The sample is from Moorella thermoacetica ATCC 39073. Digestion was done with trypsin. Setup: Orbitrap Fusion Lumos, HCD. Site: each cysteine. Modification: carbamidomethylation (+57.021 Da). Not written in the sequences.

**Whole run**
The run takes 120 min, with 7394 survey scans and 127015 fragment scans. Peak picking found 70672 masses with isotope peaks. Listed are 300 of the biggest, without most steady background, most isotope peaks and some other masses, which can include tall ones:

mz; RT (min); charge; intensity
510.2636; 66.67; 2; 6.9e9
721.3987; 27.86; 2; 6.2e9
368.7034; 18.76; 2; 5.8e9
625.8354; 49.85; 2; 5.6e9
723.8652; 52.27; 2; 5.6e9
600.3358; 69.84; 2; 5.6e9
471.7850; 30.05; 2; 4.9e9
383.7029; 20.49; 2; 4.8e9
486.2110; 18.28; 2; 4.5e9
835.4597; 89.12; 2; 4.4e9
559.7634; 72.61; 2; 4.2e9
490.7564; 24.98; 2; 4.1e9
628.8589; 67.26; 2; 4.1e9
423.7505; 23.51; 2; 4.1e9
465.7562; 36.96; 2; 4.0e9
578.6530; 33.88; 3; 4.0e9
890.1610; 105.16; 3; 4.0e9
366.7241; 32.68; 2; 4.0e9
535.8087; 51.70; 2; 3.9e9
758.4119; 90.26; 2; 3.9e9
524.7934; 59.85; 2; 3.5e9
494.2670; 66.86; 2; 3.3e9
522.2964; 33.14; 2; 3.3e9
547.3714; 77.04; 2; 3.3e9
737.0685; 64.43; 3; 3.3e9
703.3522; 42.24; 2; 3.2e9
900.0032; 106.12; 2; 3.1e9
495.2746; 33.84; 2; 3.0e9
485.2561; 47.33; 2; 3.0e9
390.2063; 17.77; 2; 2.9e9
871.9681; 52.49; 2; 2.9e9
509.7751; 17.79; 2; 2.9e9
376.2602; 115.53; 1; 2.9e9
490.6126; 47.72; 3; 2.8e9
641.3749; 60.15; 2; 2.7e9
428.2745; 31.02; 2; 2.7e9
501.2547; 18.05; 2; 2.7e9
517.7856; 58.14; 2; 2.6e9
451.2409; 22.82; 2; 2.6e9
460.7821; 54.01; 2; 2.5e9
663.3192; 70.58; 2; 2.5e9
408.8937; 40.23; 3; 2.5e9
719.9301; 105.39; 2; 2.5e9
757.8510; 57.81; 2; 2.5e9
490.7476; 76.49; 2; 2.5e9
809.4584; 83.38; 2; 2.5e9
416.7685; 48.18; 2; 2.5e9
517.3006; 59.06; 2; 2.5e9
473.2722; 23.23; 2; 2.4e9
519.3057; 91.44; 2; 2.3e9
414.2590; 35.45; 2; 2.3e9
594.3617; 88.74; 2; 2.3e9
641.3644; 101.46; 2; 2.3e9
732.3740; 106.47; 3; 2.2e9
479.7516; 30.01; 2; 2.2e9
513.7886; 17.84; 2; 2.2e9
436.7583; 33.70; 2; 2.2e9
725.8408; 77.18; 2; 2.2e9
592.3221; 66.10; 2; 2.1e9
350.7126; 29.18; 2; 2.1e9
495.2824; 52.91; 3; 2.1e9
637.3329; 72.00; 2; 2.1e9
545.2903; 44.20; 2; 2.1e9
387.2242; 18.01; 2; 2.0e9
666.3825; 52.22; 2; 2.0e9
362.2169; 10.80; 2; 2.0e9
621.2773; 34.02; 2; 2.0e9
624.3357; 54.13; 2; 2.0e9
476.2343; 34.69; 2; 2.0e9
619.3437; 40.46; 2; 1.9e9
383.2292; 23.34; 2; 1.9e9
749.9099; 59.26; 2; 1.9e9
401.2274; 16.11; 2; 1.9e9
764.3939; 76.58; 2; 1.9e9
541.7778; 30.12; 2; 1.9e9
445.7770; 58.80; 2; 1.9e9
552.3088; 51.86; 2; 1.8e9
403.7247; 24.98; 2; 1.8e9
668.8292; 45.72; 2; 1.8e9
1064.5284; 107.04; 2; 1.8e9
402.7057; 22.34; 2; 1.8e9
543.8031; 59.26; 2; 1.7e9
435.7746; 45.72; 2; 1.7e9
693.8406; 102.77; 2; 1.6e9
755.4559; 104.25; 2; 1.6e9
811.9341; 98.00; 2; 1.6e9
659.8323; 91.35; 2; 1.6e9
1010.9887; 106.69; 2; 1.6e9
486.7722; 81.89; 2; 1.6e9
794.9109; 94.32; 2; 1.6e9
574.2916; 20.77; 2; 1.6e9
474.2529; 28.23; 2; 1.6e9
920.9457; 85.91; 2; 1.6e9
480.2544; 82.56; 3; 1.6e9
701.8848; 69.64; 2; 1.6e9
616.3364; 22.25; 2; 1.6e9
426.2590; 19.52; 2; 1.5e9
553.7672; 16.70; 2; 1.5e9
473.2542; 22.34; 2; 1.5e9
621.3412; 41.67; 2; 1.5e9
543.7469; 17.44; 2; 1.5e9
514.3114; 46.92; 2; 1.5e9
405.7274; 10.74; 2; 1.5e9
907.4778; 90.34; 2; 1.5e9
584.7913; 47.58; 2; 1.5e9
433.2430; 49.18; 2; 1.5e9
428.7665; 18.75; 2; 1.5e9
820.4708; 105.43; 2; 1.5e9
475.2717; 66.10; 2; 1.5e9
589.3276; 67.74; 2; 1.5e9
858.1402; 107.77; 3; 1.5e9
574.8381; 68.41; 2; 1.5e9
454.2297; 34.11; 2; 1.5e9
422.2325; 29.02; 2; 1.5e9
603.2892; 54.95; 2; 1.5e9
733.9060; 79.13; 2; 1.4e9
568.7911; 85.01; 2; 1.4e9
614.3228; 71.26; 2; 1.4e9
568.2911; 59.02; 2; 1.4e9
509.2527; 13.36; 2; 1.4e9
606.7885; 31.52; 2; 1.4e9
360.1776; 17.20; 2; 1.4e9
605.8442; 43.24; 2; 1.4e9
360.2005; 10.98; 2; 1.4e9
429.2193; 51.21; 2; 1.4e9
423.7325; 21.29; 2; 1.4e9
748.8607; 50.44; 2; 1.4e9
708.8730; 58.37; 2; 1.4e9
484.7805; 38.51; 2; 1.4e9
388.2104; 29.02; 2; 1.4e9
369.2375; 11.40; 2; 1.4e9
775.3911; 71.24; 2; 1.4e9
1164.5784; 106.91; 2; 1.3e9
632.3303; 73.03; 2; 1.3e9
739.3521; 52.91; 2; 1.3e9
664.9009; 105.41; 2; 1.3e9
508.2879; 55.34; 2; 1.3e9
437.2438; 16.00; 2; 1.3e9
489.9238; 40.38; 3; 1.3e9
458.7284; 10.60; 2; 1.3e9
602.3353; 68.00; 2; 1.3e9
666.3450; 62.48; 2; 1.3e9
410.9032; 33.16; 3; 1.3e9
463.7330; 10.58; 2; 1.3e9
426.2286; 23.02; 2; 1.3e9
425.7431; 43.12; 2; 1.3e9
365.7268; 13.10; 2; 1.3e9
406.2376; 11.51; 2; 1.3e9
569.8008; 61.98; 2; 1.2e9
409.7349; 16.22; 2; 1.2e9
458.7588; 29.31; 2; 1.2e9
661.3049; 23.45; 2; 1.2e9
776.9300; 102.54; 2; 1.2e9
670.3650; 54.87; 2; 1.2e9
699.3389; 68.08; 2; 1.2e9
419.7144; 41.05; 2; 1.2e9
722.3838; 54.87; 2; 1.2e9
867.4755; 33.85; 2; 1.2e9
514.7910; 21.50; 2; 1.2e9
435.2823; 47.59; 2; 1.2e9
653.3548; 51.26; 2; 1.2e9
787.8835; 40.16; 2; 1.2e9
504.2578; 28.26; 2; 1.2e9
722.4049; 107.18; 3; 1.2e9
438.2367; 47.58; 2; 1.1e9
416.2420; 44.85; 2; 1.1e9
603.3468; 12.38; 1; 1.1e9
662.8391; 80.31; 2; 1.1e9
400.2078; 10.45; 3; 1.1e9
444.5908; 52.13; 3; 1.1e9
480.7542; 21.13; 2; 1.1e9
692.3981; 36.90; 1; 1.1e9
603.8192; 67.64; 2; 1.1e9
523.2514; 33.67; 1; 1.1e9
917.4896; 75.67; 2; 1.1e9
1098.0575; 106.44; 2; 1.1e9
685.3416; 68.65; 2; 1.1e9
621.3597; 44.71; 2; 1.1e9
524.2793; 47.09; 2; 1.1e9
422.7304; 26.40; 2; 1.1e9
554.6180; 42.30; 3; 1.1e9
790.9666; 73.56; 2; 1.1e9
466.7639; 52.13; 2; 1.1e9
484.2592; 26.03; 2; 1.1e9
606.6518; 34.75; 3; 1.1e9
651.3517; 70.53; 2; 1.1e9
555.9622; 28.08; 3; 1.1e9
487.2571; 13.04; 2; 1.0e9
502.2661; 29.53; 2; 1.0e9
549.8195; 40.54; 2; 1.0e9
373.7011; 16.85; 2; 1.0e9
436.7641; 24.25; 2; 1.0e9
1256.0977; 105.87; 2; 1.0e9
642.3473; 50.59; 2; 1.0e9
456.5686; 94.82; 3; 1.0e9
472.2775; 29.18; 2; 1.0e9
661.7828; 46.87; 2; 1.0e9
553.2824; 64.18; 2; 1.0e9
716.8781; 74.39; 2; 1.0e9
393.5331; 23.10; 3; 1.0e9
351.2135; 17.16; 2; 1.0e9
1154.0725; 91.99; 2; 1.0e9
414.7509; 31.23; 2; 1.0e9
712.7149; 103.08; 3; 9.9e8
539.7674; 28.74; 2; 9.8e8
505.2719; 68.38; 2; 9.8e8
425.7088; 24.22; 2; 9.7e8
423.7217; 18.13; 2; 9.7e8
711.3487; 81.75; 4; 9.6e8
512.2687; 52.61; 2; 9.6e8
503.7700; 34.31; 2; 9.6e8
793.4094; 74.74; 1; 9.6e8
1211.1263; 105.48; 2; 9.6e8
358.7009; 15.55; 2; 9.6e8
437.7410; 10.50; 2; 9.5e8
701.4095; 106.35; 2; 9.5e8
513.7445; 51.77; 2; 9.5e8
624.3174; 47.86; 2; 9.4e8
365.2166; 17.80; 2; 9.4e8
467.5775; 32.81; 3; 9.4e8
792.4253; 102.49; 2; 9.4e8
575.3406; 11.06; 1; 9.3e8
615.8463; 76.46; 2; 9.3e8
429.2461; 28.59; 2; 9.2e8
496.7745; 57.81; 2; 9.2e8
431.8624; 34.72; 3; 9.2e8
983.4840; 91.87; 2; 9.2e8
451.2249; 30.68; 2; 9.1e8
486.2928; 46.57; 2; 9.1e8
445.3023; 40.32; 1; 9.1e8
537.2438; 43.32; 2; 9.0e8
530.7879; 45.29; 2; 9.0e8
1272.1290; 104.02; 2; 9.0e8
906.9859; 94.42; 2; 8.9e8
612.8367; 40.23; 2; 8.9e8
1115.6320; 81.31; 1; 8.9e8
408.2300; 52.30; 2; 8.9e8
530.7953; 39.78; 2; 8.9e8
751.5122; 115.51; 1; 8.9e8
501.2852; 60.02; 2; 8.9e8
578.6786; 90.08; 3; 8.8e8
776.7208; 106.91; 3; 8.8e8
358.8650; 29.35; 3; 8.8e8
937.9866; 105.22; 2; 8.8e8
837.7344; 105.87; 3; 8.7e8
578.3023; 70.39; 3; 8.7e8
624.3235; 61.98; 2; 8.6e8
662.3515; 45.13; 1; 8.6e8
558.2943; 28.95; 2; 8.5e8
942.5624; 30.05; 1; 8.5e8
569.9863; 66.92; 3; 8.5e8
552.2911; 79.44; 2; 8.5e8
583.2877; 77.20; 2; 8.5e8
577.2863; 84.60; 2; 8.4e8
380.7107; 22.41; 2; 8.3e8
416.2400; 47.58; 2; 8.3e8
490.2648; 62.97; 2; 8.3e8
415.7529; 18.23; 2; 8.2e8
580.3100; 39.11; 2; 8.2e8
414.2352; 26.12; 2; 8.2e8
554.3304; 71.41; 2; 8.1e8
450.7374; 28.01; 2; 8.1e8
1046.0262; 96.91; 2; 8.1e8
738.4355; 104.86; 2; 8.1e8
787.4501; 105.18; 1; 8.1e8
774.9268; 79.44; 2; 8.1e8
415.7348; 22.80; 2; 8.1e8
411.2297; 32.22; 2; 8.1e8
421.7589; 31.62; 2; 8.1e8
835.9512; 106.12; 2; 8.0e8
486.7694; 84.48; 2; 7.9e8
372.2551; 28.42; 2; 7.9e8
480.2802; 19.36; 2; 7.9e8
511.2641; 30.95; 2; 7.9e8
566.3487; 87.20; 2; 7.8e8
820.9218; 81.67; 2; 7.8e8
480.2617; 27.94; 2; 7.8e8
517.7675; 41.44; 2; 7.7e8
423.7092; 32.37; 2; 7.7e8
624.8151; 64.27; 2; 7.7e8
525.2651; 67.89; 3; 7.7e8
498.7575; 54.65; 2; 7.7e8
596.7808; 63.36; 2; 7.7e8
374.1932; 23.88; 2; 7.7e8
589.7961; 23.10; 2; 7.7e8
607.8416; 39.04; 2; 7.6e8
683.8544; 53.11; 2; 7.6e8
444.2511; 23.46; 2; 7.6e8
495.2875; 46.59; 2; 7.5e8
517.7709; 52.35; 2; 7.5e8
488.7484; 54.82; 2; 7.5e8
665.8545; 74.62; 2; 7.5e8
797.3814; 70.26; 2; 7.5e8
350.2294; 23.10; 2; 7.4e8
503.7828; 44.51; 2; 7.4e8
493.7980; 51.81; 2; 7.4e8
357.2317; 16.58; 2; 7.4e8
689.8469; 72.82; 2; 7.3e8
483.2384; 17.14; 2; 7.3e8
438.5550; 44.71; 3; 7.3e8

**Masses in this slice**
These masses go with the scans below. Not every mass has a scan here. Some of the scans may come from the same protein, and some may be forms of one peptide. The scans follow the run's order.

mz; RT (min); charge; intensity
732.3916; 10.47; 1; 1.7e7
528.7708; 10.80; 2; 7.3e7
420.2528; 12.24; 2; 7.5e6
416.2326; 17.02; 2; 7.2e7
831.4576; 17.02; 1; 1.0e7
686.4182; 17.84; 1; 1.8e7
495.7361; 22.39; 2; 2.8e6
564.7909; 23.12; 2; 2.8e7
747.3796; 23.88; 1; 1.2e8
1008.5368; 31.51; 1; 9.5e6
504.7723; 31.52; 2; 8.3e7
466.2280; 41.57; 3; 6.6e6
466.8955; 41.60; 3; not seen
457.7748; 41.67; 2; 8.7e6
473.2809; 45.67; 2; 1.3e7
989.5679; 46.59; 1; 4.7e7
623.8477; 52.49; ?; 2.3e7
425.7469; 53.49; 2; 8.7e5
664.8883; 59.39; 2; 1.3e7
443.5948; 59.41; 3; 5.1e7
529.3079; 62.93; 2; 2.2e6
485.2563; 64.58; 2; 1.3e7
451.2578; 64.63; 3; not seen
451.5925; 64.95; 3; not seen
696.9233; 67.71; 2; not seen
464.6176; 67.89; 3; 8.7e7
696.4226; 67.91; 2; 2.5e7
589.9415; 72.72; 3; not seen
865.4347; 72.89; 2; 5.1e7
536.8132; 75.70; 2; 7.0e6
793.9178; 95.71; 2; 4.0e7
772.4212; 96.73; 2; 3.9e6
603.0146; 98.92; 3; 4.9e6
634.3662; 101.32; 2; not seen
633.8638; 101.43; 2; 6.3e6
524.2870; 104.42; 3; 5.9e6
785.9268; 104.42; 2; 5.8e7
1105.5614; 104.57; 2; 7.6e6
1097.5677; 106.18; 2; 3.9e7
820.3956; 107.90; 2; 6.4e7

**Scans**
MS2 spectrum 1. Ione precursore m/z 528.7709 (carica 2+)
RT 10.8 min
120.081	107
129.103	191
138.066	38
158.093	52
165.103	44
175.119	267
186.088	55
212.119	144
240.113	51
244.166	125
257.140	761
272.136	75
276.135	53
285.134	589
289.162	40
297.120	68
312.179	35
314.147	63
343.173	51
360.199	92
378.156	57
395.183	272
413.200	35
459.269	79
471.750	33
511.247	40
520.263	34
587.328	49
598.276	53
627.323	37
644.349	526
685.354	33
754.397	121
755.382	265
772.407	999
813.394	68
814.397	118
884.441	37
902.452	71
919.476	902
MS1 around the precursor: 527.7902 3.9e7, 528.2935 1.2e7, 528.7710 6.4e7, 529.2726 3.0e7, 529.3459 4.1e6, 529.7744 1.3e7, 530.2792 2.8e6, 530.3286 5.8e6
Labelled peaks:
y7: 772.407
y8: 919.476
a2: 257.140
b2: 285.134
y6: 644.349
b3-H2O: 395.183
y1: 175.119
y7-NH3: 755.382
immonium F: 120.081
y3: 360.199
y4: 459.269
y2-NH3: 272.136
y8-NH3: 902.452
int QGQ: 314.147
int QG: 186.088
int FQ: 276.135
b5: 598.276
y1-NH3: 158.093
y3-NH3: 343.173
y5: 587.328
y2: 289.162
y6-NH3: 627.323
precursor-NH3^2+: 520.263
Rank 1: HFQGQVANR - 99%
From: Bifunctional NAD(P)H-hydrate repair enzyme Nnr (nnr, Q2RGI2)

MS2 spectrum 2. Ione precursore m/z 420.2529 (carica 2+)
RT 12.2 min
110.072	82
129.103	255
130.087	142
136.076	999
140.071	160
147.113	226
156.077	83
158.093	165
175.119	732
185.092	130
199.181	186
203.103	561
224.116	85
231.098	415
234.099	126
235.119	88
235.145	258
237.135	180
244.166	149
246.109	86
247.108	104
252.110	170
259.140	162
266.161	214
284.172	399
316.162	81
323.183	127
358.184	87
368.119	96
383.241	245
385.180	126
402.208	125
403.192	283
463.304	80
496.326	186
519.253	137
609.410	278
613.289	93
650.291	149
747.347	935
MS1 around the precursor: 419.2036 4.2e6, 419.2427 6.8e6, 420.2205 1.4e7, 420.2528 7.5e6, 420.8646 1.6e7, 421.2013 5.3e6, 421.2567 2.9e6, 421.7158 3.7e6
Labelled peaks:
a2: 203.103
b2: 231.098
y2: 284.172
y5: 609.410
y1-H2O: 129.103
y3: 383.241
y1: 147.113
y2-H2O: 266.161
y4: 496.326
y1-NH3: 130.087
immonium H: 110.072
int IIVH: 463.304
Rank 1: TEIIVHK - 99%
From: 2',3'-cyclic-nucleotide 2'-phosphodiesterase (Moth_1083, Q2RJJ2)

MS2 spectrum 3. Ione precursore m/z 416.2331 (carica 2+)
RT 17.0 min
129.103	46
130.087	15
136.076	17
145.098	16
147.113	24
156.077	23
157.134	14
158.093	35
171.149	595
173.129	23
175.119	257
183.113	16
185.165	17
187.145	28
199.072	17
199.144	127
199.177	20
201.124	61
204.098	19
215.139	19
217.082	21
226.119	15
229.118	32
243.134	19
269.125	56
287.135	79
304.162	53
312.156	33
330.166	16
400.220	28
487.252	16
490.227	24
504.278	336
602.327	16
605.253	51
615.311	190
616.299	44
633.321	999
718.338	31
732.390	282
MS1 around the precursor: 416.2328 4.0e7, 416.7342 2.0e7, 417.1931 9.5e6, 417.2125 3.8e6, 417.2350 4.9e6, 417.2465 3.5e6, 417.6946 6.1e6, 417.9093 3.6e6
Labelled peaks:
y5: 633.321
a2: 171.149
y4: 504.278
y6: 732.390
y1: 175.119
y5-H2O: 615.311
b2: 199.144
y2-NH3: 287.135
int SI: 201.124
y2: 304.162
y5-NH3: 616.299
y1-NH3: 158.093
int ESI-H2O: 312.156
int VE: 229.118
y3-NH3: 400.220
int SI-CO: 173.129
int ES: 217.082
int IE: 243.134
int IE-CO: 215.139
int ES-H2O: 199.072
int ESI: 330.166
y4-NH3: 487.252
int SI-H2O: 183.113
Rank 1: VVESIER - 90%
From: Bifunctional NAD(P)H-hydrate repair enzyme Nnr (nnr, Q2RGI2)

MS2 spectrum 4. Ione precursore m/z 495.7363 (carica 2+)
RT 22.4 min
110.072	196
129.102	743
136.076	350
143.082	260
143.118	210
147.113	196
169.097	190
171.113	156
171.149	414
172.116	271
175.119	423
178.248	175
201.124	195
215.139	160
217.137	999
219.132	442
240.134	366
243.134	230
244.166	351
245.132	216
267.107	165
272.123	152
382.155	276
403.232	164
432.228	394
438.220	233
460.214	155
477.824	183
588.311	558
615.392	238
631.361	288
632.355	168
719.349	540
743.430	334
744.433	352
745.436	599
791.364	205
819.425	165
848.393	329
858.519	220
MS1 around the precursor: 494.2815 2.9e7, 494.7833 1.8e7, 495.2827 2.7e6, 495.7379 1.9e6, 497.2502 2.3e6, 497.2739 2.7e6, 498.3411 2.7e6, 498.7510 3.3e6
Labelled peaks:
y5: 588.311
y6: 719.349
y1: 175.119
y7: 848.393
b2: 143.082
y3: 403.232
y8^2+: 460.214
b3: 272.123
Rank 1: AAEMGQLDR - 99%
From: Bifunctional NAD(P)H-hydrate repair enzyme Nnr (nnr, Q2RGI2)

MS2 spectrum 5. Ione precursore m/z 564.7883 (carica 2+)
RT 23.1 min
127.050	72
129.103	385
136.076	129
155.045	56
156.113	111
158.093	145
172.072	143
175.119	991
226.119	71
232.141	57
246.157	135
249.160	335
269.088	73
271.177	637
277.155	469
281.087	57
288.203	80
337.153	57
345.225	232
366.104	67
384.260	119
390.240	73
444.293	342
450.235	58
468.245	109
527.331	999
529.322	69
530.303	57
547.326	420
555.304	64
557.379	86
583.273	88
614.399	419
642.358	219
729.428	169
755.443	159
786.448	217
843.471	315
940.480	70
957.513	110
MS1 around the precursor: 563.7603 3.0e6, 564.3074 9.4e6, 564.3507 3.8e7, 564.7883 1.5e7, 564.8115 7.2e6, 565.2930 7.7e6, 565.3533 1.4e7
Labelled peaks:
y1: 175.119
y6: 614.399
y4: 444.293
y9: 843.471
y3: 345.225
y8: 786.448
y7: 729.428
y1-NH3: 158.093
b2: 172.072
y2: 246.157
y10: 957.513
y5: 557.379
b3-NH3: 269.088
y10-NH3: 940.480
b2-NH3: 155.045
Rank 1: GNNGGDGLVVAR - 90%
From: Bifunctional NAD(P)H-hydrate repair enzyme Nnr (nnr, Q2RGI2)

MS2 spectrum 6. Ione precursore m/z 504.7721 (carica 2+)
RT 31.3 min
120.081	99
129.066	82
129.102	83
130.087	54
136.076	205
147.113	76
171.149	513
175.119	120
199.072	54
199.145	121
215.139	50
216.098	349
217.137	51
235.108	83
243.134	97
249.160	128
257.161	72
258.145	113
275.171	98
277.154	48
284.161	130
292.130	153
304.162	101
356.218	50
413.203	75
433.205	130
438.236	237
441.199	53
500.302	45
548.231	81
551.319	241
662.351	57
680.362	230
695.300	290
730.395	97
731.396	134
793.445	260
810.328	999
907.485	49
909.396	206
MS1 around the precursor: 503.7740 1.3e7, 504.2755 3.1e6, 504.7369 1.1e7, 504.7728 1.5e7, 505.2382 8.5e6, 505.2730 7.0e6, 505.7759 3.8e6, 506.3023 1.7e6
Labelled peaks:
b2: 216.098
y6: 793.445
y4: 551.319
y3: 438.236
y5: 680.362
immonium Y: 136.076
y2-NH3: 258.145
y2: 275.171
y1-H2O: 129.102
y1: 147.113
y2-H2O: 257.161
y5-H2O: 662.351
y1-NH3: 130.087
b2-NH3: 199.072
b4-NH3: 441.199
int LEI: 356.218
y7: 907.485
Rank 1: TNLEIYQK - 99%
From: Bifunctional NAD(P)H-hydrate repair enzyme Nnr (nnr, Q2RGI2)
Probably mixed in: VVDFDEER [z=2] - y1 175.119, b2 199.145, y2 304.162, y3 433.205, y4 548.231, y5 695.300, y6 810.328, y7 909.396

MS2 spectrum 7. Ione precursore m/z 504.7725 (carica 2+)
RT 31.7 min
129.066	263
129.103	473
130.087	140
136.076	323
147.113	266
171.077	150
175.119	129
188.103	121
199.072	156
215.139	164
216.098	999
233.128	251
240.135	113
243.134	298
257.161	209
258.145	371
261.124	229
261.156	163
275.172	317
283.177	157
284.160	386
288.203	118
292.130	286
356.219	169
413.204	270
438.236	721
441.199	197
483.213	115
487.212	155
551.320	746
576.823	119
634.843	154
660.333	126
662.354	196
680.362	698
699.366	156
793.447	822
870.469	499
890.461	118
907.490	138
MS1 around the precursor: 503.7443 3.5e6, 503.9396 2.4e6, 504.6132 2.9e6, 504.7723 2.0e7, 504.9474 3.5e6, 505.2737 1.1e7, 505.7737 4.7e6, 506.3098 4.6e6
The same precursor as scan 6 and at about the same time. Shared peaks include scan 6's b2, y1, y2, y3, y4, y5, y6 and y7.
Labelled peaks:
b2: 216.098
y6: 793.447
y4: 551.320
y3: 438.236
y5: 680.362
y1-H2O: 129.103
y2-NH3: 258.145
immonium Y: 136.076
y2: 275.172
int LE: 243.134
int YQ: 292.130
y1: 147.113
y2-H2O: 257.161
b4-NH3: 441.199
y5-H2O: 662.354
int LEI: 356.219
int LE-CO: 215.139
b2-NH3: 199.072
y1-NH3: 130.087
y7: 907.490
a2: 188.103
y7-NH3: 890.461
Rank 1: TNLEIYQK - 99%
From: Bifunctional NAD(P)H-hydrate repair enzyme Nnr (nnr, Q2RGI2)

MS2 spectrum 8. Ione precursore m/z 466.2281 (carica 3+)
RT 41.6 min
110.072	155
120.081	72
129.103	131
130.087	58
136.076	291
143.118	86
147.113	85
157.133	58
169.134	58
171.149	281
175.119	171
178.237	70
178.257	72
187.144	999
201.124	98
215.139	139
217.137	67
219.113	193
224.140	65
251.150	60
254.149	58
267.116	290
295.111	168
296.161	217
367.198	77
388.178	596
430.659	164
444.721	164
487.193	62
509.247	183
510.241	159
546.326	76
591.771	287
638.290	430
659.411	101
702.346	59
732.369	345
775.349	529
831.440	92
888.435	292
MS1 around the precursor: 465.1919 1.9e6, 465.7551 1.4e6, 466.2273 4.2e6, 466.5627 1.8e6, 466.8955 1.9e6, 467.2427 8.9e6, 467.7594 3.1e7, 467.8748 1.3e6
Labelled peaks:
a2: 187.144
y6^2+: 388.178
y6: 775.349
y5: 638.290
b7: 888.435
immonium Y: 136.076
int YM-CO: 267.116
y9^2+: 591.771
b4: 509.247
y1: 175.119
int YM: 295.111
b7^2+: 444.721
y8^2+: 510.241
immonium H: 110.072
b2: 215.139
int IH: 251.150
Rank 1: TLYMIHENYGR - 99%
From: Flagellar motor switch protein FliM (Moth_0804, Q2RKB7)

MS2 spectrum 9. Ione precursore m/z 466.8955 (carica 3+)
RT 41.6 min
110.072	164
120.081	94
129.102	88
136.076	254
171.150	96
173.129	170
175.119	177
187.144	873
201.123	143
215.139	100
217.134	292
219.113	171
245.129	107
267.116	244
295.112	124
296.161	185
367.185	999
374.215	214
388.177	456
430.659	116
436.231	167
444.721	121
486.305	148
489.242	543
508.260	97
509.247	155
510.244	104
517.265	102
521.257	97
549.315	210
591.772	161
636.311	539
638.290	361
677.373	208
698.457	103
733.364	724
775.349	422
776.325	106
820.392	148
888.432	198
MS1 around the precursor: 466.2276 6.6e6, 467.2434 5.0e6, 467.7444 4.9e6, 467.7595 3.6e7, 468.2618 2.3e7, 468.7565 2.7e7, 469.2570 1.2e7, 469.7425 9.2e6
Labelled peaks:
a2: 187.144
y6^2+: 388.177
y6: 775.349
y5: 638.290
immonium Y: 136.076
b7: 888.432
y1: 175.119
immonium H: 110.072
y9^2+: 591.772
b4: 509.247
b7^2+: 444.721
y8^2+: 510.244
b2: 215.139
Rank 1: TLYMIHENYGR with an M+2 precursor - 99%
From: Flagellar motor switch protein FliM (Moth_0804, Q2RKB7)

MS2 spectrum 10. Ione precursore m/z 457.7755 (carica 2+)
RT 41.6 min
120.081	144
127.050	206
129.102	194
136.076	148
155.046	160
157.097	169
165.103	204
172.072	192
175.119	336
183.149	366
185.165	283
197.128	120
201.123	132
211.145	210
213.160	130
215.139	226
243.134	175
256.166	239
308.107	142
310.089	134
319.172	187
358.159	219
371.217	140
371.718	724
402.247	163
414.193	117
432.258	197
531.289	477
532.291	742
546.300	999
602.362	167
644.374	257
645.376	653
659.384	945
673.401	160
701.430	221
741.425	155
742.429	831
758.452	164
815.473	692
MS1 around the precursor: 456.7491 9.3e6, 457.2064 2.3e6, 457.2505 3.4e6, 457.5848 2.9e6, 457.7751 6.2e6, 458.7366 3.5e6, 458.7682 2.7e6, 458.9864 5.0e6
Labelled peaks:
y5: 546.300
y6: 659.384
y8: 815.473
y1: 175.119
b3: 256.166
y4: 432.258
a2: 129.102
y3: 319.172
b2: 157.097
y7: 758.452
y7-NH3: 741.425
y7-NH3^2+: 371.217
Rank 1: VGVINLSGR - 99%
From: 2',3'-cyclic-nucleotide 2'-phosphodiesterase (Moth_1083, Q2RJJ2)

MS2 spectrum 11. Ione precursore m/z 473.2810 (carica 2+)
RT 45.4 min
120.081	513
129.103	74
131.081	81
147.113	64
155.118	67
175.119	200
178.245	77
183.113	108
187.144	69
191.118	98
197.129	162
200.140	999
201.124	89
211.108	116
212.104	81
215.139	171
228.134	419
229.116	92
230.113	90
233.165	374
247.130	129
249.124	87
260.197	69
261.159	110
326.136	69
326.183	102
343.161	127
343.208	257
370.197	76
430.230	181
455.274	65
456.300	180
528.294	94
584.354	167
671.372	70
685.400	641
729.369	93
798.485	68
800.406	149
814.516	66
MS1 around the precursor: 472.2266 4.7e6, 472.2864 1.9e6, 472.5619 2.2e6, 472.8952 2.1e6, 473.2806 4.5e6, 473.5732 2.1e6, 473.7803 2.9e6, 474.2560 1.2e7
Labelled peaks:
y6: 685.400
immonium F: 120.081
a2: 233.165
y3: 343.208
y1: 175.119
y4: 456.300
y5: 584.354
b2: 261.159
y3-NH3: 326.183
y7: 798.485
Rank 1: FLTQLPAR - 99%
From: 2',3'-cyclic-nucleotide 2'-phosphodiesterase (Moth_1083, Q2RJJ2)

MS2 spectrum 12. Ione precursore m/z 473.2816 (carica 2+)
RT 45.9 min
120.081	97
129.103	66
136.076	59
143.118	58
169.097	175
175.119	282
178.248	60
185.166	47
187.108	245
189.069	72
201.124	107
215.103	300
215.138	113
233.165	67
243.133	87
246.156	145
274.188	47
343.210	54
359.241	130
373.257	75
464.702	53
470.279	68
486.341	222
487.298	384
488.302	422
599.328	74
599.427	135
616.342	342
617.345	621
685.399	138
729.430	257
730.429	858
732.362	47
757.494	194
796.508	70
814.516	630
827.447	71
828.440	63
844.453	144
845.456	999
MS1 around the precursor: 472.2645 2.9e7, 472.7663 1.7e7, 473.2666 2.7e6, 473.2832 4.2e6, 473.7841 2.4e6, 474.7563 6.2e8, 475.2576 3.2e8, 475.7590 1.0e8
Same precursor as scan 11 and at about the same time. The peaks in common include that scan's y1, y3 and y6.
Labelled peaks:
y1: 175.119
y2: 246.156
y6: 685.399
immonium F: 120.081
a2: 233.165
y3: 343.210
Rank 1: FLTQLPAR - 90%
From: 2',3'-cyclic-nucleotide 2'-phosphodiesterase (Moth_1083, Q2RJJ2)
Probably mixed in: VDLEQIAR [z=2] - b2 215.103, y3 359.241, y4 487.298, y5 616.342, y6 729.430, y7 844.453

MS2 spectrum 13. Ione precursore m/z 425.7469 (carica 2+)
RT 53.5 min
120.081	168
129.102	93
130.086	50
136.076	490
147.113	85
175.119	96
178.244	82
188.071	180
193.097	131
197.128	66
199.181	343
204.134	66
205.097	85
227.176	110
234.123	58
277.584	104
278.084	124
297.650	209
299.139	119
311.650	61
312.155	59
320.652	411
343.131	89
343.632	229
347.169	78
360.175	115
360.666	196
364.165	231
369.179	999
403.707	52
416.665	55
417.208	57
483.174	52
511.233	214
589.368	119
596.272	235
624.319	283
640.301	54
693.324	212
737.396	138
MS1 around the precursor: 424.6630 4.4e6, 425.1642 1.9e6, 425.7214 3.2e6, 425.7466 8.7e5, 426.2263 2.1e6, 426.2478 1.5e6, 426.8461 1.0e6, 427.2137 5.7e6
Labelled peaks:
a2: 199.181
y5: 624.319
y3: 364.165
y4: 511.233
immonium F: 120.081
y6: 737.396
b2: 227.176
y1-H2O: 129.102
y1: 147.113
y2: 204.134
y1-NH3: 130.086
Rank 1: ILIFCGK - 99%
From: Bifunctional NAD(P)H-hydrate repair enzyme Nnr (nnr, Q2RGI2)

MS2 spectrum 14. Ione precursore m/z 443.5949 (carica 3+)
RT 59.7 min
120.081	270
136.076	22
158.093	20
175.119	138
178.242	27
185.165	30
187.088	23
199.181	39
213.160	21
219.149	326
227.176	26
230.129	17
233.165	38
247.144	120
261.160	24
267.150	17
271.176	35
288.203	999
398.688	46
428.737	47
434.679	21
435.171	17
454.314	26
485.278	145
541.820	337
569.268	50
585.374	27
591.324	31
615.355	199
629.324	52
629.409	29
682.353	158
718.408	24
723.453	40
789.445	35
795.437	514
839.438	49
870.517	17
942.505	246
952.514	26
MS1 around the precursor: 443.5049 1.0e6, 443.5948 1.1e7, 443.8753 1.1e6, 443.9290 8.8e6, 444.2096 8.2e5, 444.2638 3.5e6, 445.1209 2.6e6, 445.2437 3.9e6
Labelled peaks:
y2: 288.203
y9^2+: 541.820
a2: 219.149
immonium F: 120.081
y10^2+: 615.355
y8^2+: 485.278
y1: 175.119
b2: 247.144
y5: 629.324
y7-NH3: 839.438
y7^2+: 428.737
int LL-CO: 199.181
int FL-CO: 233.165
y2-NH3: 271.176
int LL: 227.176
y8-NH3: 952.514
int LLAR: 454.314
int FL: 261.160
y1-NH3: 158.093
Rank 1: VFLLARPEDIR - 99%
From: Bifunctional NAD(P)H-hydrate repair enzyme Nnr (nnr, Q2RGI2)

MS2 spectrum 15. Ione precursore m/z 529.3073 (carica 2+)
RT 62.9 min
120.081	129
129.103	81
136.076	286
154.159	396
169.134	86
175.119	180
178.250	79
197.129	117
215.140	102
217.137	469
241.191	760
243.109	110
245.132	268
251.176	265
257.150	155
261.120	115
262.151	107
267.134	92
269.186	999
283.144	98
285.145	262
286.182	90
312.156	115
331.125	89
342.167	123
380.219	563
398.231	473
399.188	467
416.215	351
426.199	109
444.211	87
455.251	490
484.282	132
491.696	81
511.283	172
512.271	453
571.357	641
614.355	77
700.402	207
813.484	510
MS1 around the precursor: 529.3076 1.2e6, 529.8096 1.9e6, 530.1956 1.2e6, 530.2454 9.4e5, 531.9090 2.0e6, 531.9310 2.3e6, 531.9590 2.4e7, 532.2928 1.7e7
Labelled peaks:
y5: 571.357
y7: 813.484
a2: 217.137
b2: 245.132
y6: 700.402
y1: 175.119
y2: 262.151
y5^2+: 286.182
Rank 1: MLLEPVISR - 99%
From: Flagellar motor switch protein FliM (Moth_0804, Q2RKB7)

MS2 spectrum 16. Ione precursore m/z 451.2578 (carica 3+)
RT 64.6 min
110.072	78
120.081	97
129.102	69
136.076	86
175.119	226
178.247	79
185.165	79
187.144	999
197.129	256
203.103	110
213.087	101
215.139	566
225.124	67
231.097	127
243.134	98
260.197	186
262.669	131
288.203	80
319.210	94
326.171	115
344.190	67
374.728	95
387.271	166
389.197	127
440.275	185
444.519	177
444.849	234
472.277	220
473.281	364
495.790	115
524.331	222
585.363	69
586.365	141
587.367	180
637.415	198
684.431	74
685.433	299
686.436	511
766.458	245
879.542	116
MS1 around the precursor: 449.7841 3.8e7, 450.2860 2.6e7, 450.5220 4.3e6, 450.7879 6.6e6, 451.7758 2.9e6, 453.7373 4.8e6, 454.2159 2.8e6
Labelled peaks:
a2: 215.139
y6: 766.458
y1: 175.119
y4: 524.331
y5: 637.415
y7^2+: 440.275
y3: 387.271
y4^2+: 262.669
y7: 879.542
b3-H2O: 326.171
y8-H2O^2+: 495.790
b2: 243.134
y6-H2O^2+: 374.728
y5^2+: 319.210
y2: 288.203
immonium H: 110.072
b2-H2O: 225.124
Rank 1: ELTEIELHVLR - 99%
From: Flagellar motor switch protein FliM (Moth_0804, Q2RKB7)

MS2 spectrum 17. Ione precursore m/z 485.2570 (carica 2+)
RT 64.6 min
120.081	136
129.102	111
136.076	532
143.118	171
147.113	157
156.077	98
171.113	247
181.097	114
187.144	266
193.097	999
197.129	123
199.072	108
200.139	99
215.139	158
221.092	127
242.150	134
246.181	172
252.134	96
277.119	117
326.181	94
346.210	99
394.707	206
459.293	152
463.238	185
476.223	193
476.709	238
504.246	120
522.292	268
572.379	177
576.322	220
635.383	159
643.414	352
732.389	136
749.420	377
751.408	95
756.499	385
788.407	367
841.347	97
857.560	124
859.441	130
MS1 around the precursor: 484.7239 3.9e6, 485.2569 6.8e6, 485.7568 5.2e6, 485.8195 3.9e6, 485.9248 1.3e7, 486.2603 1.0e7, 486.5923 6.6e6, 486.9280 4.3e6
Labelled peaks:
a2: 193.097
immonium Y: 136.076
y6: 749.420
y4: 522.292
y2: 246.181
y5: 635.383
y1: 147.113
immonium F: 120.081
y6-NH3: 732.389
b2: 221.092
int NLFE: 504.246
y1-H2O: 129.102
Rank 1: GYNLFEVK - 99%
From: 2',3'-cyclic-nucleotide 2'-phosphodiesterase (Moth_1083, Q2RJJ2)
Probably mixed in: LTLALIQAK [z=2] - b2 215.139, y3 346.210, y4 459.293, y5 572.379, y6 643.414, y7 756.499

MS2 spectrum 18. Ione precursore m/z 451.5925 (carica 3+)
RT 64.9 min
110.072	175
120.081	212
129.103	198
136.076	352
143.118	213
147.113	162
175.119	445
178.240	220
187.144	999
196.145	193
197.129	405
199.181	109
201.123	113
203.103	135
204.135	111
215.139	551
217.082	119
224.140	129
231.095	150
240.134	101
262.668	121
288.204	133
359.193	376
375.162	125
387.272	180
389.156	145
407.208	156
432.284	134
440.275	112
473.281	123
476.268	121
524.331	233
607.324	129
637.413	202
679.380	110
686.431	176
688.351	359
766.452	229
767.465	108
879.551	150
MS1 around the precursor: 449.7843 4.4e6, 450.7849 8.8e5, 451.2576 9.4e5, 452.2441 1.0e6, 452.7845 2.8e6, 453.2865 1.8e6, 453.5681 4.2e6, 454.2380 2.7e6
Labelled peaks:
a2: 215.139
y1: 175.119
y4: 524.331
y6: 766.452
y5: 637.413
y3: 387.272
immonium H: 110.072
y7: 879.551
y2: 288.204
y4^2+: 262.668
y7^2+: 440.275
Rank 1: ELTEIELHVLR with an M+1 precursor - 99%
From: Flagellar motor switch protein FliM (Moth_0804, Q2RKB7)

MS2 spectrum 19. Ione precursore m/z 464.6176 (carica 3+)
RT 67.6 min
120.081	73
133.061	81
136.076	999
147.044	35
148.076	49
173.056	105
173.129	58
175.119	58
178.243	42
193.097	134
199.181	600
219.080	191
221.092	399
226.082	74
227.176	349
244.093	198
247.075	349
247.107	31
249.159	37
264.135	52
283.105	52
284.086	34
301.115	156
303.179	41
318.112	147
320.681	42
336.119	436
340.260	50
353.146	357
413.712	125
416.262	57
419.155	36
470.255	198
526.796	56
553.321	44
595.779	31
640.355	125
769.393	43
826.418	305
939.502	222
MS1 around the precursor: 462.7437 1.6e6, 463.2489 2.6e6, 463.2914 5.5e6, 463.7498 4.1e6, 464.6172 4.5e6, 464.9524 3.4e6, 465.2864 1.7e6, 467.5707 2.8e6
Labelled peaks:
a2: 199.181
b2: 227.176
y7: 826.418
y8: 939.502
y8^2+: 470.255
y7^2+: 413.712
y5: 640.355
y1: 175.119
y3: 416.262
y9^2+: 526.796
b3: 340.260
y4: 553.321
y6: 769.393
y5^2+: 320.681
y2: 303.179
Rank 1: LLLLLGESHLQR - 99%
From: Bifunctional NAD(P)H-hydrate repair enzyme Nnr (nnr, Q2RGI2)

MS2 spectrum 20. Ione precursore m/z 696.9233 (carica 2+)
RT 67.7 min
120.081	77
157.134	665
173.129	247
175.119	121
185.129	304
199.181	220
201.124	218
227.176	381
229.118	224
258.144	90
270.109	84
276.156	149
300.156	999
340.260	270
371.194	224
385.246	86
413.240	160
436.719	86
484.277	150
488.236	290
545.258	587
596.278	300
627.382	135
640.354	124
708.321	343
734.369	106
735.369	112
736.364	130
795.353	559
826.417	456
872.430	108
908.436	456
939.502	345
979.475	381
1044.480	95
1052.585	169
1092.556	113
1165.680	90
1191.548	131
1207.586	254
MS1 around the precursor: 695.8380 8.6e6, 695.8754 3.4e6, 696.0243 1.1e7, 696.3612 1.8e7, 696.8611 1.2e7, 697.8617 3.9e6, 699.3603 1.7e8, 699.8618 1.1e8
Labelled peaks:
int LGE: 300.156
y7: 826.417
b2: 227.176
y8: 939.502
b3: 340.260
a2: 199.181
y9: 1052.585
int LLGE: 413.240
y5: 640.354
y1: 175.119
y10: 1165.680
Rank 1: LLLLLGESHLQR with an M+1 precursor - 99%
From: Bifunctional NAD(P)H-hydrate repair enzyme Nnr (nnr, Q2RGI2)

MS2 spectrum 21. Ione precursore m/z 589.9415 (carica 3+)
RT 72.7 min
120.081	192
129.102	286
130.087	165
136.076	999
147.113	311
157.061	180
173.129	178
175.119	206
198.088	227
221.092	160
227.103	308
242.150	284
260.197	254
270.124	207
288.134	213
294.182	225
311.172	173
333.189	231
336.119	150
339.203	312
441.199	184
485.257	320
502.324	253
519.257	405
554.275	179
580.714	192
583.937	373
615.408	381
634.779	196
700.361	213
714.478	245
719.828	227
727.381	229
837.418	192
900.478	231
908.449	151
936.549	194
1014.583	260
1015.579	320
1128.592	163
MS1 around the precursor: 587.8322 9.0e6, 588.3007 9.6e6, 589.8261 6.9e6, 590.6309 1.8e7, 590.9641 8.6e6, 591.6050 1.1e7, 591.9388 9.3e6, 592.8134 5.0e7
Labelled peaks:
y5: 519.257
precursor-H2O^3+: 583.937
y3: 333.189
y14^2+: 719.828
y1: 175.119
y12^2+: 634.779
Rank 1: ETVAVDLPSGLEADTGR, carrying a calcium ion in place of two protons (+37.947 Da) at an undetermined site - 30%
From: Bifunctional NAD(P)H-hydrate repair enzyme Nnr (nnr, Q2RGI2), if the peptide is right

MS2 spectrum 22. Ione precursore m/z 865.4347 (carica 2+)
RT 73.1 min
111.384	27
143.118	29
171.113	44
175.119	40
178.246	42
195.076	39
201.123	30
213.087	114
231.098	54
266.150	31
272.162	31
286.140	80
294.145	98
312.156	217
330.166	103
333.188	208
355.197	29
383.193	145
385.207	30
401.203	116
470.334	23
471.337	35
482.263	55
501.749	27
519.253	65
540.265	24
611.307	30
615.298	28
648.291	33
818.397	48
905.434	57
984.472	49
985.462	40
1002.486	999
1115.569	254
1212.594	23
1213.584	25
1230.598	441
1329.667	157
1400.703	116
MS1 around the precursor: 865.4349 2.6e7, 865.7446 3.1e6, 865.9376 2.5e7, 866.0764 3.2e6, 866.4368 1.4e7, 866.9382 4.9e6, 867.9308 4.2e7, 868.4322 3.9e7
Labelled peaks:
y10: 1002.486
y12: 1230.598
y11: 1115.569
b3-H2O: 312.156
y3: 333.188
y13: 1329.667
b4-H2O: 383.193
b4: 401.203
y14: 1400.703
b2-H2O: 213.087
b3: 330.166
int AVD: 286.140
y5: 519.253
y9: 905.434
b5-H2O: 482.263
b2: 231.098
y10-H2O: 984.472
y8: 818.397
int VA: 171.113
y10-NH3: 985.462
y1: 175.119
y6: 648.291
int TVA: 272.162
int TV: 201.123
int VAVD: 385.207
int VA-CO: 143.118
int LPSG: 355.197
b6: 615.298
y10^2+: 501.749
y12-H2O: 1212.594
Rank 1: ETVAVDLPSGLEADTGR - 99%
From: Bifunctional NAD(P)H-hydrate repair enzyme Nnr (nnr, Q2RGI2)

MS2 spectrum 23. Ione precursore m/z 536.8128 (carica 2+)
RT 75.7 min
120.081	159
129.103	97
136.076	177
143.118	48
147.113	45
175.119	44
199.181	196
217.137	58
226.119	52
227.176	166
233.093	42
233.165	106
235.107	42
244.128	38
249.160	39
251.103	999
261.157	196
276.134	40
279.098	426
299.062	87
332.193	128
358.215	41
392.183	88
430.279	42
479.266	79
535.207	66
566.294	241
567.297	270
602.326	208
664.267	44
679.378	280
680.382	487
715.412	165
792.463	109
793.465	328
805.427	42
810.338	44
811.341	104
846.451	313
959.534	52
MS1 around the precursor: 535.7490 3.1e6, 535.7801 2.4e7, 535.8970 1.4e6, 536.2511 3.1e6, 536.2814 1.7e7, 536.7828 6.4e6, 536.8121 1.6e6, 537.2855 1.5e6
Labelled peaks:
y8: 846.451
y6: 602.326
a2: 199.181
b2: 227.176
y7: 715.412
y9: 959.534
y1: 175.119
y4: 430.279
b3: 358.215
Rank 1: ILMIGDVVGR - 99%
From: 2',3'-cyclic-nucleotide 2'-phosphodiesterase (Moth_1083, Q2RJJ2)

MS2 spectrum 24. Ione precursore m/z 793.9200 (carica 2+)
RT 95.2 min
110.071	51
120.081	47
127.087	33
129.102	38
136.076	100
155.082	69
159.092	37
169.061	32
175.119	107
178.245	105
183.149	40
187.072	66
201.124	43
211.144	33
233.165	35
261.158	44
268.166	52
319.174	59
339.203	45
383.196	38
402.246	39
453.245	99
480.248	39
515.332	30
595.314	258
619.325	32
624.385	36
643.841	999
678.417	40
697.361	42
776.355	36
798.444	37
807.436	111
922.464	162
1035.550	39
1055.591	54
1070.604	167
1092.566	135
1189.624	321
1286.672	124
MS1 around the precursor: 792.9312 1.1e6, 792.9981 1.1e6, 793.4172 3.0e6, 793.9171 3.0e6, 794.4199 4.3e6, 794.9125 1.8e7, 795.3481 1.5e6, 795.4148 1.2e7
Labelled peaks:
y12^2+: 643.841
y11: 1189.624
y11^2+: 595.314
y8: 922.464
y10: 1092.566
y12: 1286.672
y7: 807.436
y1: 175.119
immonium Y: 136.076
int PG: 155.082
b2: 187.072
int GLP: 268.166
int LP-CO: 183.149
y4: 402.246
y9: 1035.550
int PPGID: 480.248
int PGID: 383.196
int PG-CO: 127.087
int LP: 211.144
b2-H2O: 169.061
y5: 515.332
Rank 1: EGLPPGIDEYLAGVR with an M+1 precursor - 90%
From: Tryptophan synthase alpha chain (trpA, Q2RIU0)

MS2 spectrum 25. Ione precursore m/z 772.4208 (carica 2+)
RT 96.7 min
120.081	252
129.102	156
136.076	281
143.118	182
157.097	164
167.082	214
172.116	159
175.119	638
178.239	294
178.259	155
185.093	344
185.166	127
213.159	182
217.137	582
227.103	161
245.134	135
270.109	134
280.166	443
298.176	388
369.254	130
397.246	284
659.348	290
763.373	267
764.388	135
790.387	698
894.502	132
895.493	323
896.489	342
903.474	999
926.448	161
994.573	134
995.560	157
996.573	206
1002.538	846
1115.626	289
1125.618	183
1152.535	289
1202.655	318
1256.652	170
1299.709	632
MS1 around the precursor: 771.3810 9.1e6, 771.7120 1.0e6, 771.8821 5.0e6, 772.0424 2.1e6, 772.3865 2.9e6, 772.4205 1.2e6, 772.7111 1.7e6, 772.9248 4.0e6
Labelled peaks:
y8: 903.474
y9: 1002.538
y7: 790.387
y1: 175.119
y12: 1299.709
a2: 217.137
int IPS-H2O: 280.166
int IPS: 298.176
int PS: 185.093
y11: 1202.655
y6: 659.348
y10: 1115.626
int PSIV: 397.246
int PS-H2O: 167.082
int IV: 213.159
int PS-CO: 157.097
b2: 245.134
int IV-CO: 185.166
Rank 1: MIPSIVLMENAGLR - 99%
From: Bifunctional NAD(P)H-hydrate repair enzyme Nnr (nnr, Q2RGI2)

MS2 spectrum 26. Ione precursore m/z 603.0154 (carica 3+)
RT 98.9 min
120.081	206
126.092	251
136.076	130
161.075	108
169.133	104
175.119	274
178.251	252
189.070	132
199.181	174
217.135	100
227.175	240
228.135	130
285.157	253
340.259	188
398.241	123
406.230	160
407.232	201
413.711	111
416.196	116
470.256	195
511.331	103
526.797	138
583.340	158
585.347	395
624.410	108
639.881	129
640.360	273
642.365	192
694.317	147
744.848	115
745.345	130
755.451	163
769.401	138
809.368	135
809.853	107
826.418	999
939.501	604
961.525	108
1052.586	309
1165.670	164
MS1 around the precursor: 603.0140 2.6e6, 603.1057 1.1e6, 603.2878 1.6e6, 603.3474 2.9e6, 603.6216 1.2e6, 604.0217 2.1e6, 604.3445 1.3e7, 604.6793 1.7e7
Compared with scan 19, the neutral mass is about 415.19 Da heavier. Recurring here: that scan's y1, y5, y6, y7, y7^2+, y8, y8^2+ and y9^2+. Shifted by that mass: scan 19's b2 to 642.365 (b6 here), b3 to 755.451 (b7 here).
Labelled peaks:
y7: 826.418
y8: 939.501
y9: 1052.586
y1: 175.119
y5: 640.360
int GGK(ac): 285.157
immonium K(ac)-NH3: 126.092
int LL: 227.175
y8^2+: 470.256
b6: 642.365
int LLL: 340.259
int LL-CO: 199.181
y10: 1165.670
b7: 755.451
y10^2+: 583.340
y6: 769.401
y9^2+: 526.797
b2: 189.070
int GK(ac): 228.135
y11^2+: 639.881
int GGK(ac)L: 398.241
b4: 416.196
y7^2+: 413.711
a2: 161.075
Rank 1: MGGK(ac)LLLLLGESHLQR - 90%
From: Bifunctional NAD(P)H-hydrate repair enzyme Nnr (nnr, Q2RGI2)

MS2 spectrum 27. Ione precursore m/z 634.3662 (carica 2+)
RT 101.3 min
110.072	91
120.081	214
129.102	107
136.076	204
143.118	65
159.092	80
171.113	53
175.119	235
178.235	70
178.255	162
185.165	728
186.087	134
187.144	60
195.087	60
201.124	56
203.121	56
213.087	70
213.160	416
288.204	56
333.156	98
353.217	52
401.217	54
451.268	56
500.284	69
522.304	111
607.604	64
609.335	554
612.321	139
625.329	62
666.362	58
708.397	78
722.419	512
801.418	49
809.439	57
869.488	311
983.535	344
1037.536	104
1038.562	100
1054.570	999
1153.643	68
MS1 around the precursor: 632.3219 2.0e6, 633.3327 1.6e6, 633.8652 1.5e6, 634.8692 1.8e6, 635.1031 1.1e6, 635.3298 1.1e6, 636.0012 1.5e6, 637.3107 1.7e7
Labelled peaks:
y9: 1054.570
a2: 185.165
y5: 609.335
y6: 722.419
b2: 213.160
y8: 983.535
y7: 869.488
y1: 175.119
immonium F: 120.081
immonium Y: 136.076
int AN: 186.087
y4: 522.304
y9-NH3: 1037.536
int ANF: 333.156
y10: 1153.643
int VA-CO: 143.118
y2: 288.204
y3: 451.268
int LS: 201.124
int VA: 171.113
Rank 1: LVANFLSAYLR with an M+1 precursor - 99%
From: Flagellar motor switch protein FliM (Moth_0804, Q2RKB7)

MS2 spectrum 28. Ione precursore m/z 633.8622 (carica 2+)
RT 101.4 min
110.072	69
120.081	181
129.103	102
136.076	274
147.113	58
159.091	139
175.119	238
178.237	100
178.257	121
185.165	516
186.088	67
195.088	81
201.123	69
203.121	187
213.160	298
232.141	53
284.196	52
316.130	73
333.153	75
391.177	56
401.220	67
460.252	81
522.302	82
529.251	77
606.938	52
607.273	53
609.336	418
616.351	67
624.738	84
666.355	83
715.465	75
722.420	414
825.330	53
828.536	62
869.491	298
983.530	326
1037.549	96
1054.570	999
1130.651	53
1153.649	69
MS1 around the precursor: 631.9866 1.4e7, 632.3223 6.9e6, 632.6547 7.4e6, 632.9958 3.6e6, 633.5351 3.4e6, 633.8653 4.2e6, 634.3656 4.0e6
Labelled peaks:
y9: 1054.570
a2: 185.165
y5: 609.336
y6: 722.420
y8: 983.530
y7: 869.491
b2: 213.160
immonium Y: 136.076
y1: 175.119
immonium F: 120.081
y9-NH3: 1037.549
y4: 522.302
int LS: 201.123
int AN: 186.088
b3: 284.196
Rank 1: LVANFLSAYLR - 99%
From: Flagellar motor switch protein FliM (Moth_0804, Q2RKB7)

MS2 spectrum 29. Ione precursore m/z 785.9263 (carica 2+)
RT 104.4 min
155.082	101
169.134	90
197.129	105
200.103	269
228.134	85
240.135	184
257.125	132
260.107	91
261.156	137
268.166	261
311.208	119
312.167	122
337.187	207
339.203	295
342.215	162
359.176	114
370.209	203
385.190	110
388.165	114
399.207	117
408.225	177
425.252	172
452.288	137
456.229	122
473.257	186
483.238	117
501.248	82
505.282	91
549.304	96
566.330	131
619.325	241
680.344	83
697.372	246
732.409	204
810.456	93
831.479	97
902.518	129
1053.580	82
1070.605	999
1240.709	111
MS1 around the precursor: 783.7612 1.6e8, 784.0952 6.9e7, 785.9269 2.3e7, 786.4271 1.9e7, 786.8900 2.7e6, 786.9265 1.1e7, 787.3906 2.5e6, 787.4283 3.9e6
Labelled peaks:
y10: 1070.605
int GLPA: 339.203
b3: 200.103
int GLP: 268.166
y5: 619.325
y6: 732.409
a6: 473.257
int PAA: 240.135
int PAAVI: 452.288
y2: 261.156
int PAAVIN: 566.330
y8: 902.518
int MGLP: 399.207
b6-H2O: 483.238
b5: 388.165
int INM: 359.176
y12: 1240.709
y7: 831.479
int AMG: 260.107
y4: 505.282
int IN: 228.134
b6: 501.248
y10-NH3: 1053.580
Rank 1: GAAMGLPAAVINMINK - 99%
From: Bifunctional NAD(P)H-hydrate repair enzyme Nnr (nnr, Q2RGI2)

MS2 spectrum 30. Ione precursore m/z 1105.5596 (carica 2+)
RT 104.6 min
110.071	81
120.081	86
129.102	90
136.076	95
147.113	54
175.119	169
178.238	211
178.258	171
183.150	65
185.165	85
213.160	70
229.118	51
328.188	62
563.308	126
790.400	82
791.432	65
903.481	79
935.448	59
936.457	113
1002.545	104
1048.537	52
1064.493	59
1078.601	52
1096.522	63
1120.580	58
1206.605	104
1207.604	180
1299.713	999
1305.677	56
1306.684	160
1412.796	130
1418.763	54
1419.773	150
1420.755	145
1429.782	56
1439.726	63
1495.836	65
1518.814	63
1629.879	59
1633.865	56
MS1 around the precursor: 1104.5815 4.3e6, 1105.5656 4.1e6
Compared with scan 25, this peptide measures about 666.28 Da heavier. Shared peaks include scan 25's y1, y7, y8, y9 and y12.
Labelled peaks:
y12: 1299.713
y1: 175.119
b13: 1420.755
y13: 1412.796
y9: 1002.545
immonium Y: 136.076
y7: 790.400
y8: 903.481
y14-CH4SO: 1495.836
Rank 1: LASSEYM(ox)IPSIVLMENAGLR - 90%
From: Bifunctional NAD(P)H-hydrate repair enzyme Nnr (nnr, Q2RGI2)

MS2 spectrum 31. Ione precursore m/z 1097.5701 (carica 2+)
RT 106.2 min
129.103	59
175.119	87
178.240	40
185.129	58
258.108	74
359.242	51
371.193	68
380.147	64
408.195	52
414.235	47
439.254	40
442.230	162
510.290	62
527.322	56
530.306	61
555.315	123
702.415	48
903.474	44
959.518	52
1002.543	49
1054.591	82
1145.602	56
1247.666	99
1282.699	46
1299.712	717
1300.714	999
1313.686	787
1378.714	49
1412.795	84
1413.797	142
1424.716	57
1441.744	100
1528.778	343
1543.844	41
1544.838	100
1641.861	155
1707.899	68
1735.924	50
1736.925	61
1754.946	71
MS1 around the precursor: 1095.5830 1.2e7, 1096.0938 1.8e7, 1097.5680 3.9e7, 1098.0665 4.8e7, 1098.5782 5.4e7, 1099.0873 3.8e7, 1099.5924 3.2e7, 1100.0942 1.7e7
Compared with scan 30, this peptide measures about 15.98 Da lighter. The peaks in common include scan 30's y1, y8, y9, y12 and y13.
Labelled peaks:
y12 isotope: 1300.714
y12: 1299.712
y13 isotope: 1413.797
y1: 175.119
y13: 1412.795
int SEY: 380.147
y5: 530.306
b2: 185.129
int YMI: 408.195
y9: 1002.543
y8: 903.474
y14: 1543.844
Rank 1: LASSEYMIPSIVLMENAGLR - 90%
From: Bifunctional NAD(P)H-hydrate repair enzyme Nnr (nnr, Q2RGI2)

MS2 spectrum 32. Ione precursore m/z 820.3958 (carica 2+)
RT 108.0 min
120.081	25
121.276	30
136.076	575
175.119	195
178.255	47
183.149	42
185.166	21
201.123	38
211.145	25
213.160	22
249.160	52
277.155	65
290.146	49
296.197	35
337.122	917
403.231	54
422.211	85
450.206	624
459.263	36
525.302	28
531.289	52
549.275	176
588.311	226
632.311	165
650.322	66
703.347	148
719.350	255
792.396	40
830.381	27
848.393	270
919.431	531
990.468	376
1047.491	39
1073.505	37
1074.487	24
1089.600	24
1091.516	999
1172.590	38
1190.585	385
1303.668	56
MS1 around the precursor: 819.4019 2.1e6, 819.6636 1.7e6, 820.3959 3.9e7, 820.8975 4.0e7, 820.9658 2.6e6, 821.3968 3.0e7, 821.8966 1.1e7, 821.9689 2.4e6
Against scan 4, the neutral mass is about 649.32 Da heavier. Shared peaks include scan 4's y1, y3, y5, y6 and y7. Shifted by that mass: scan 4's b2 to 792.396 (b7 here).
Labelled peaks:
y10: 1091.516
b2: 337.122
b3: 450.206
immonium Y: 136.076
y8: 919.431
y11: 1190.585
y9: 990.468
y7: 848.393
y6: 719.350
y5: 588.311
y1: 175.119
b4: 549.275
b5-H2O: 632.311
b6-H2O: 703.347
a3: 422.211
b5: 650.322
int YL: 277.155
y12: 1303.668
y3: 403.231
int YL-CO: 249.160
y4: 531.289
y2: 290.146
b7: 792.396
int VT: 201.123
y10-H2O: 1073.505
y7-H2O: 830.381
y10-NH3: 1074.487
int LV: 213.160
int LV-CO: 185.166
Rank 1: (ac)-MYLVTAAEMGQLDR - 99%
From: Bifunctional NAD(P)H-hydrate repair enzyme Nnr (nnr, Q2RGI2)

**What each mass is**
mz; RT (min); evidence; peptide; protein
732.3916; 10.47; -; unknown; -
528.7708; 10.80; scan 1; HFQGQVANR; nnr
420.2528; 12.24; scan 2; TEIIVHK; 2',3'-cyclic-nucleotide 2'-phosphodiesterase (Q2RJJ2)
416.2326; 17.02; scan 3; VVESIER; nnr
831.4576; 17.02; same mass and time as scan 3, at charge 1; VVESIER; nnr
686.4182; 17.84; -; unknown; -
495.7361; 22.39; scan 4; AAEMGQLDR; nnr
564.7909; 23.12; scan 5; GNNGGDGLVVAR; nnr
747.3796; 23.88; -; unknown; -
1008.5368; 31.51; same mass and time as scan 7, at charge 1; TNLEIYQK; nnr
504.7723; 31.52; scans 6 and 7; TNLEIYQK; nnr
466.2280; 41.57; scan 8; TLYMIHENYGR; Flagellar motor switch protein FliM (Q2RKB7)
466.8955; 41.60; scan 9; TLYMIHENYGR with an M+2 precursor; Flagellar motor switch protein FliM (Q2RKB7)
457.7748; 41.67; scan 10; VGVINLSGR; 2',3'-cyclic-nucleotide 2'-phosphodiesterase (Q2RJJ2)
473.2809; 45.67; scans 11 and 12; FLTQLPAR; 2',3'-cyclic-nucleotide 2'-phosphodiesterase (Q2RJJ2)
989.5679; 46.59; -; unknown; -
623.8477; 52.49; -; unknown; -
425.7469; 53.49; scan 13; ILIFCGK; nnr
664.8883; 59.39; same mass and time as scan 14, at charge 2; VFLLARPEDIR; nnr
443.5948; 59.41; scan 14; VFLLARPEDIR; nnr
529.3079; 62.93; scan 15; MLLEPVISR; Flagellar motor switch protein FliM (Q2RKB7)
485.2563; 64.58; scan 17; GYNLFEVK; 2',3'-cyclic-nucleotide 2'-phosphodiesterase (Q2RJJ2)
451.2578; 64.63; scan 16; ELTEIELHVLR; Flagellar motor switch protein FliM (Q2RKB7)
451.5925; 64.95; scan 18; ELTEIELHVLR with an M+1 precursor; Flagellar motor switch protein FliM (Q2RKB7)
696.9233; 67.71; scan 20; LLLLLGESHLQR with an M+1 precursor; nnr
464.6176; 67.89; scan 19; LLLLLGESHLQR; nnr
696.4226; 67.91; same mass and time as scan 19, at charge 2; LLLLLGESHLQR; nnr
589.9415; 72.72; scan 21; ETVAVDLPSGLEADTGR + a calcium ion in place of two protons (+37.947 Da) (site open) (only a guess); nnr, if the peptide is right
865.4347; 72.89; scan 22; ETVAVDLPSGLEADTGR; nnr
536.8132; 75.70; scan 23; ILMIGDVVGR; 2',3'-cyclic-nucleotide 2'-phosphodiesterase (Q2RJJ2)
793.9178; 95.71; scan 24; EGLPPGIDEYLAGVR with an M+1 precursor; trpA
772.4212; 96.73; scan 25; MIPSIVLMENAGLR; nnr
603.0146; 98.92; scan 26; MGGK(ac)LLLLLGESHLQR; nnr
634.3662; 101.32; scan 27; LVANFLSAYLR with an M+1 precursor; Flagellar motor switch protein FliM (Q2RKB7)
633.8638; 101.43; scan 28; LVANFLSAYLR; Flagellar motor switch protein FliM (Q2RKB7)
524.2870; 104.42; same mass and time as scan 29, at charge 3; GAAMGLPAAVINMINK; nnr
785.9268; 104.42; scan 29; GAAMGLPAAVINMINK; nnr
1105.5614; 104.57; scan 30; LASSEYM(ox)IPSIVLMENAGLR; nnr
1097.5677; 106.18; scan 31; LASSEYMIPSIVLMENAGLR; nnr
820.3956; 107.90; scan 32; (ac)-MYLVTAAEMGQLDR; nnr

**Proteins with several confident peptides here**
- Scans 1, 3, 4, 5, 6, 7, 13, 14, 19, 20, 22, 25, 26, 29, 30, 31 and 32: 14 peptides of Bifunctional NAD(P)H-hydrate repair enzyme Nnr (nnr, Q2RGI2). These scans cover residues 1-50, 52-70, 81-91, 96-119, 141-156 and 160-176 of its 530 residues. Scan 21 may belong here too.
- Scans 2, 10, 11, 12, 17 and 23: 5 peptides of 2',3'-cyclic-nucleotide 2'-phosphodiesterase (Moth_1083, Q2RJJ2). These scans cover residues 3-12, 99-106, 111-119 and 211-225 of its 261 residues.
- Scans 8, 9, 15, 16, 18, 27 and 28: 4 peptides of Flagellar motor switch protein FliM (Moth_0804, Q2RKB7). These scans cover residues 53-74, 143-153 and 219-227 of its 323 residues.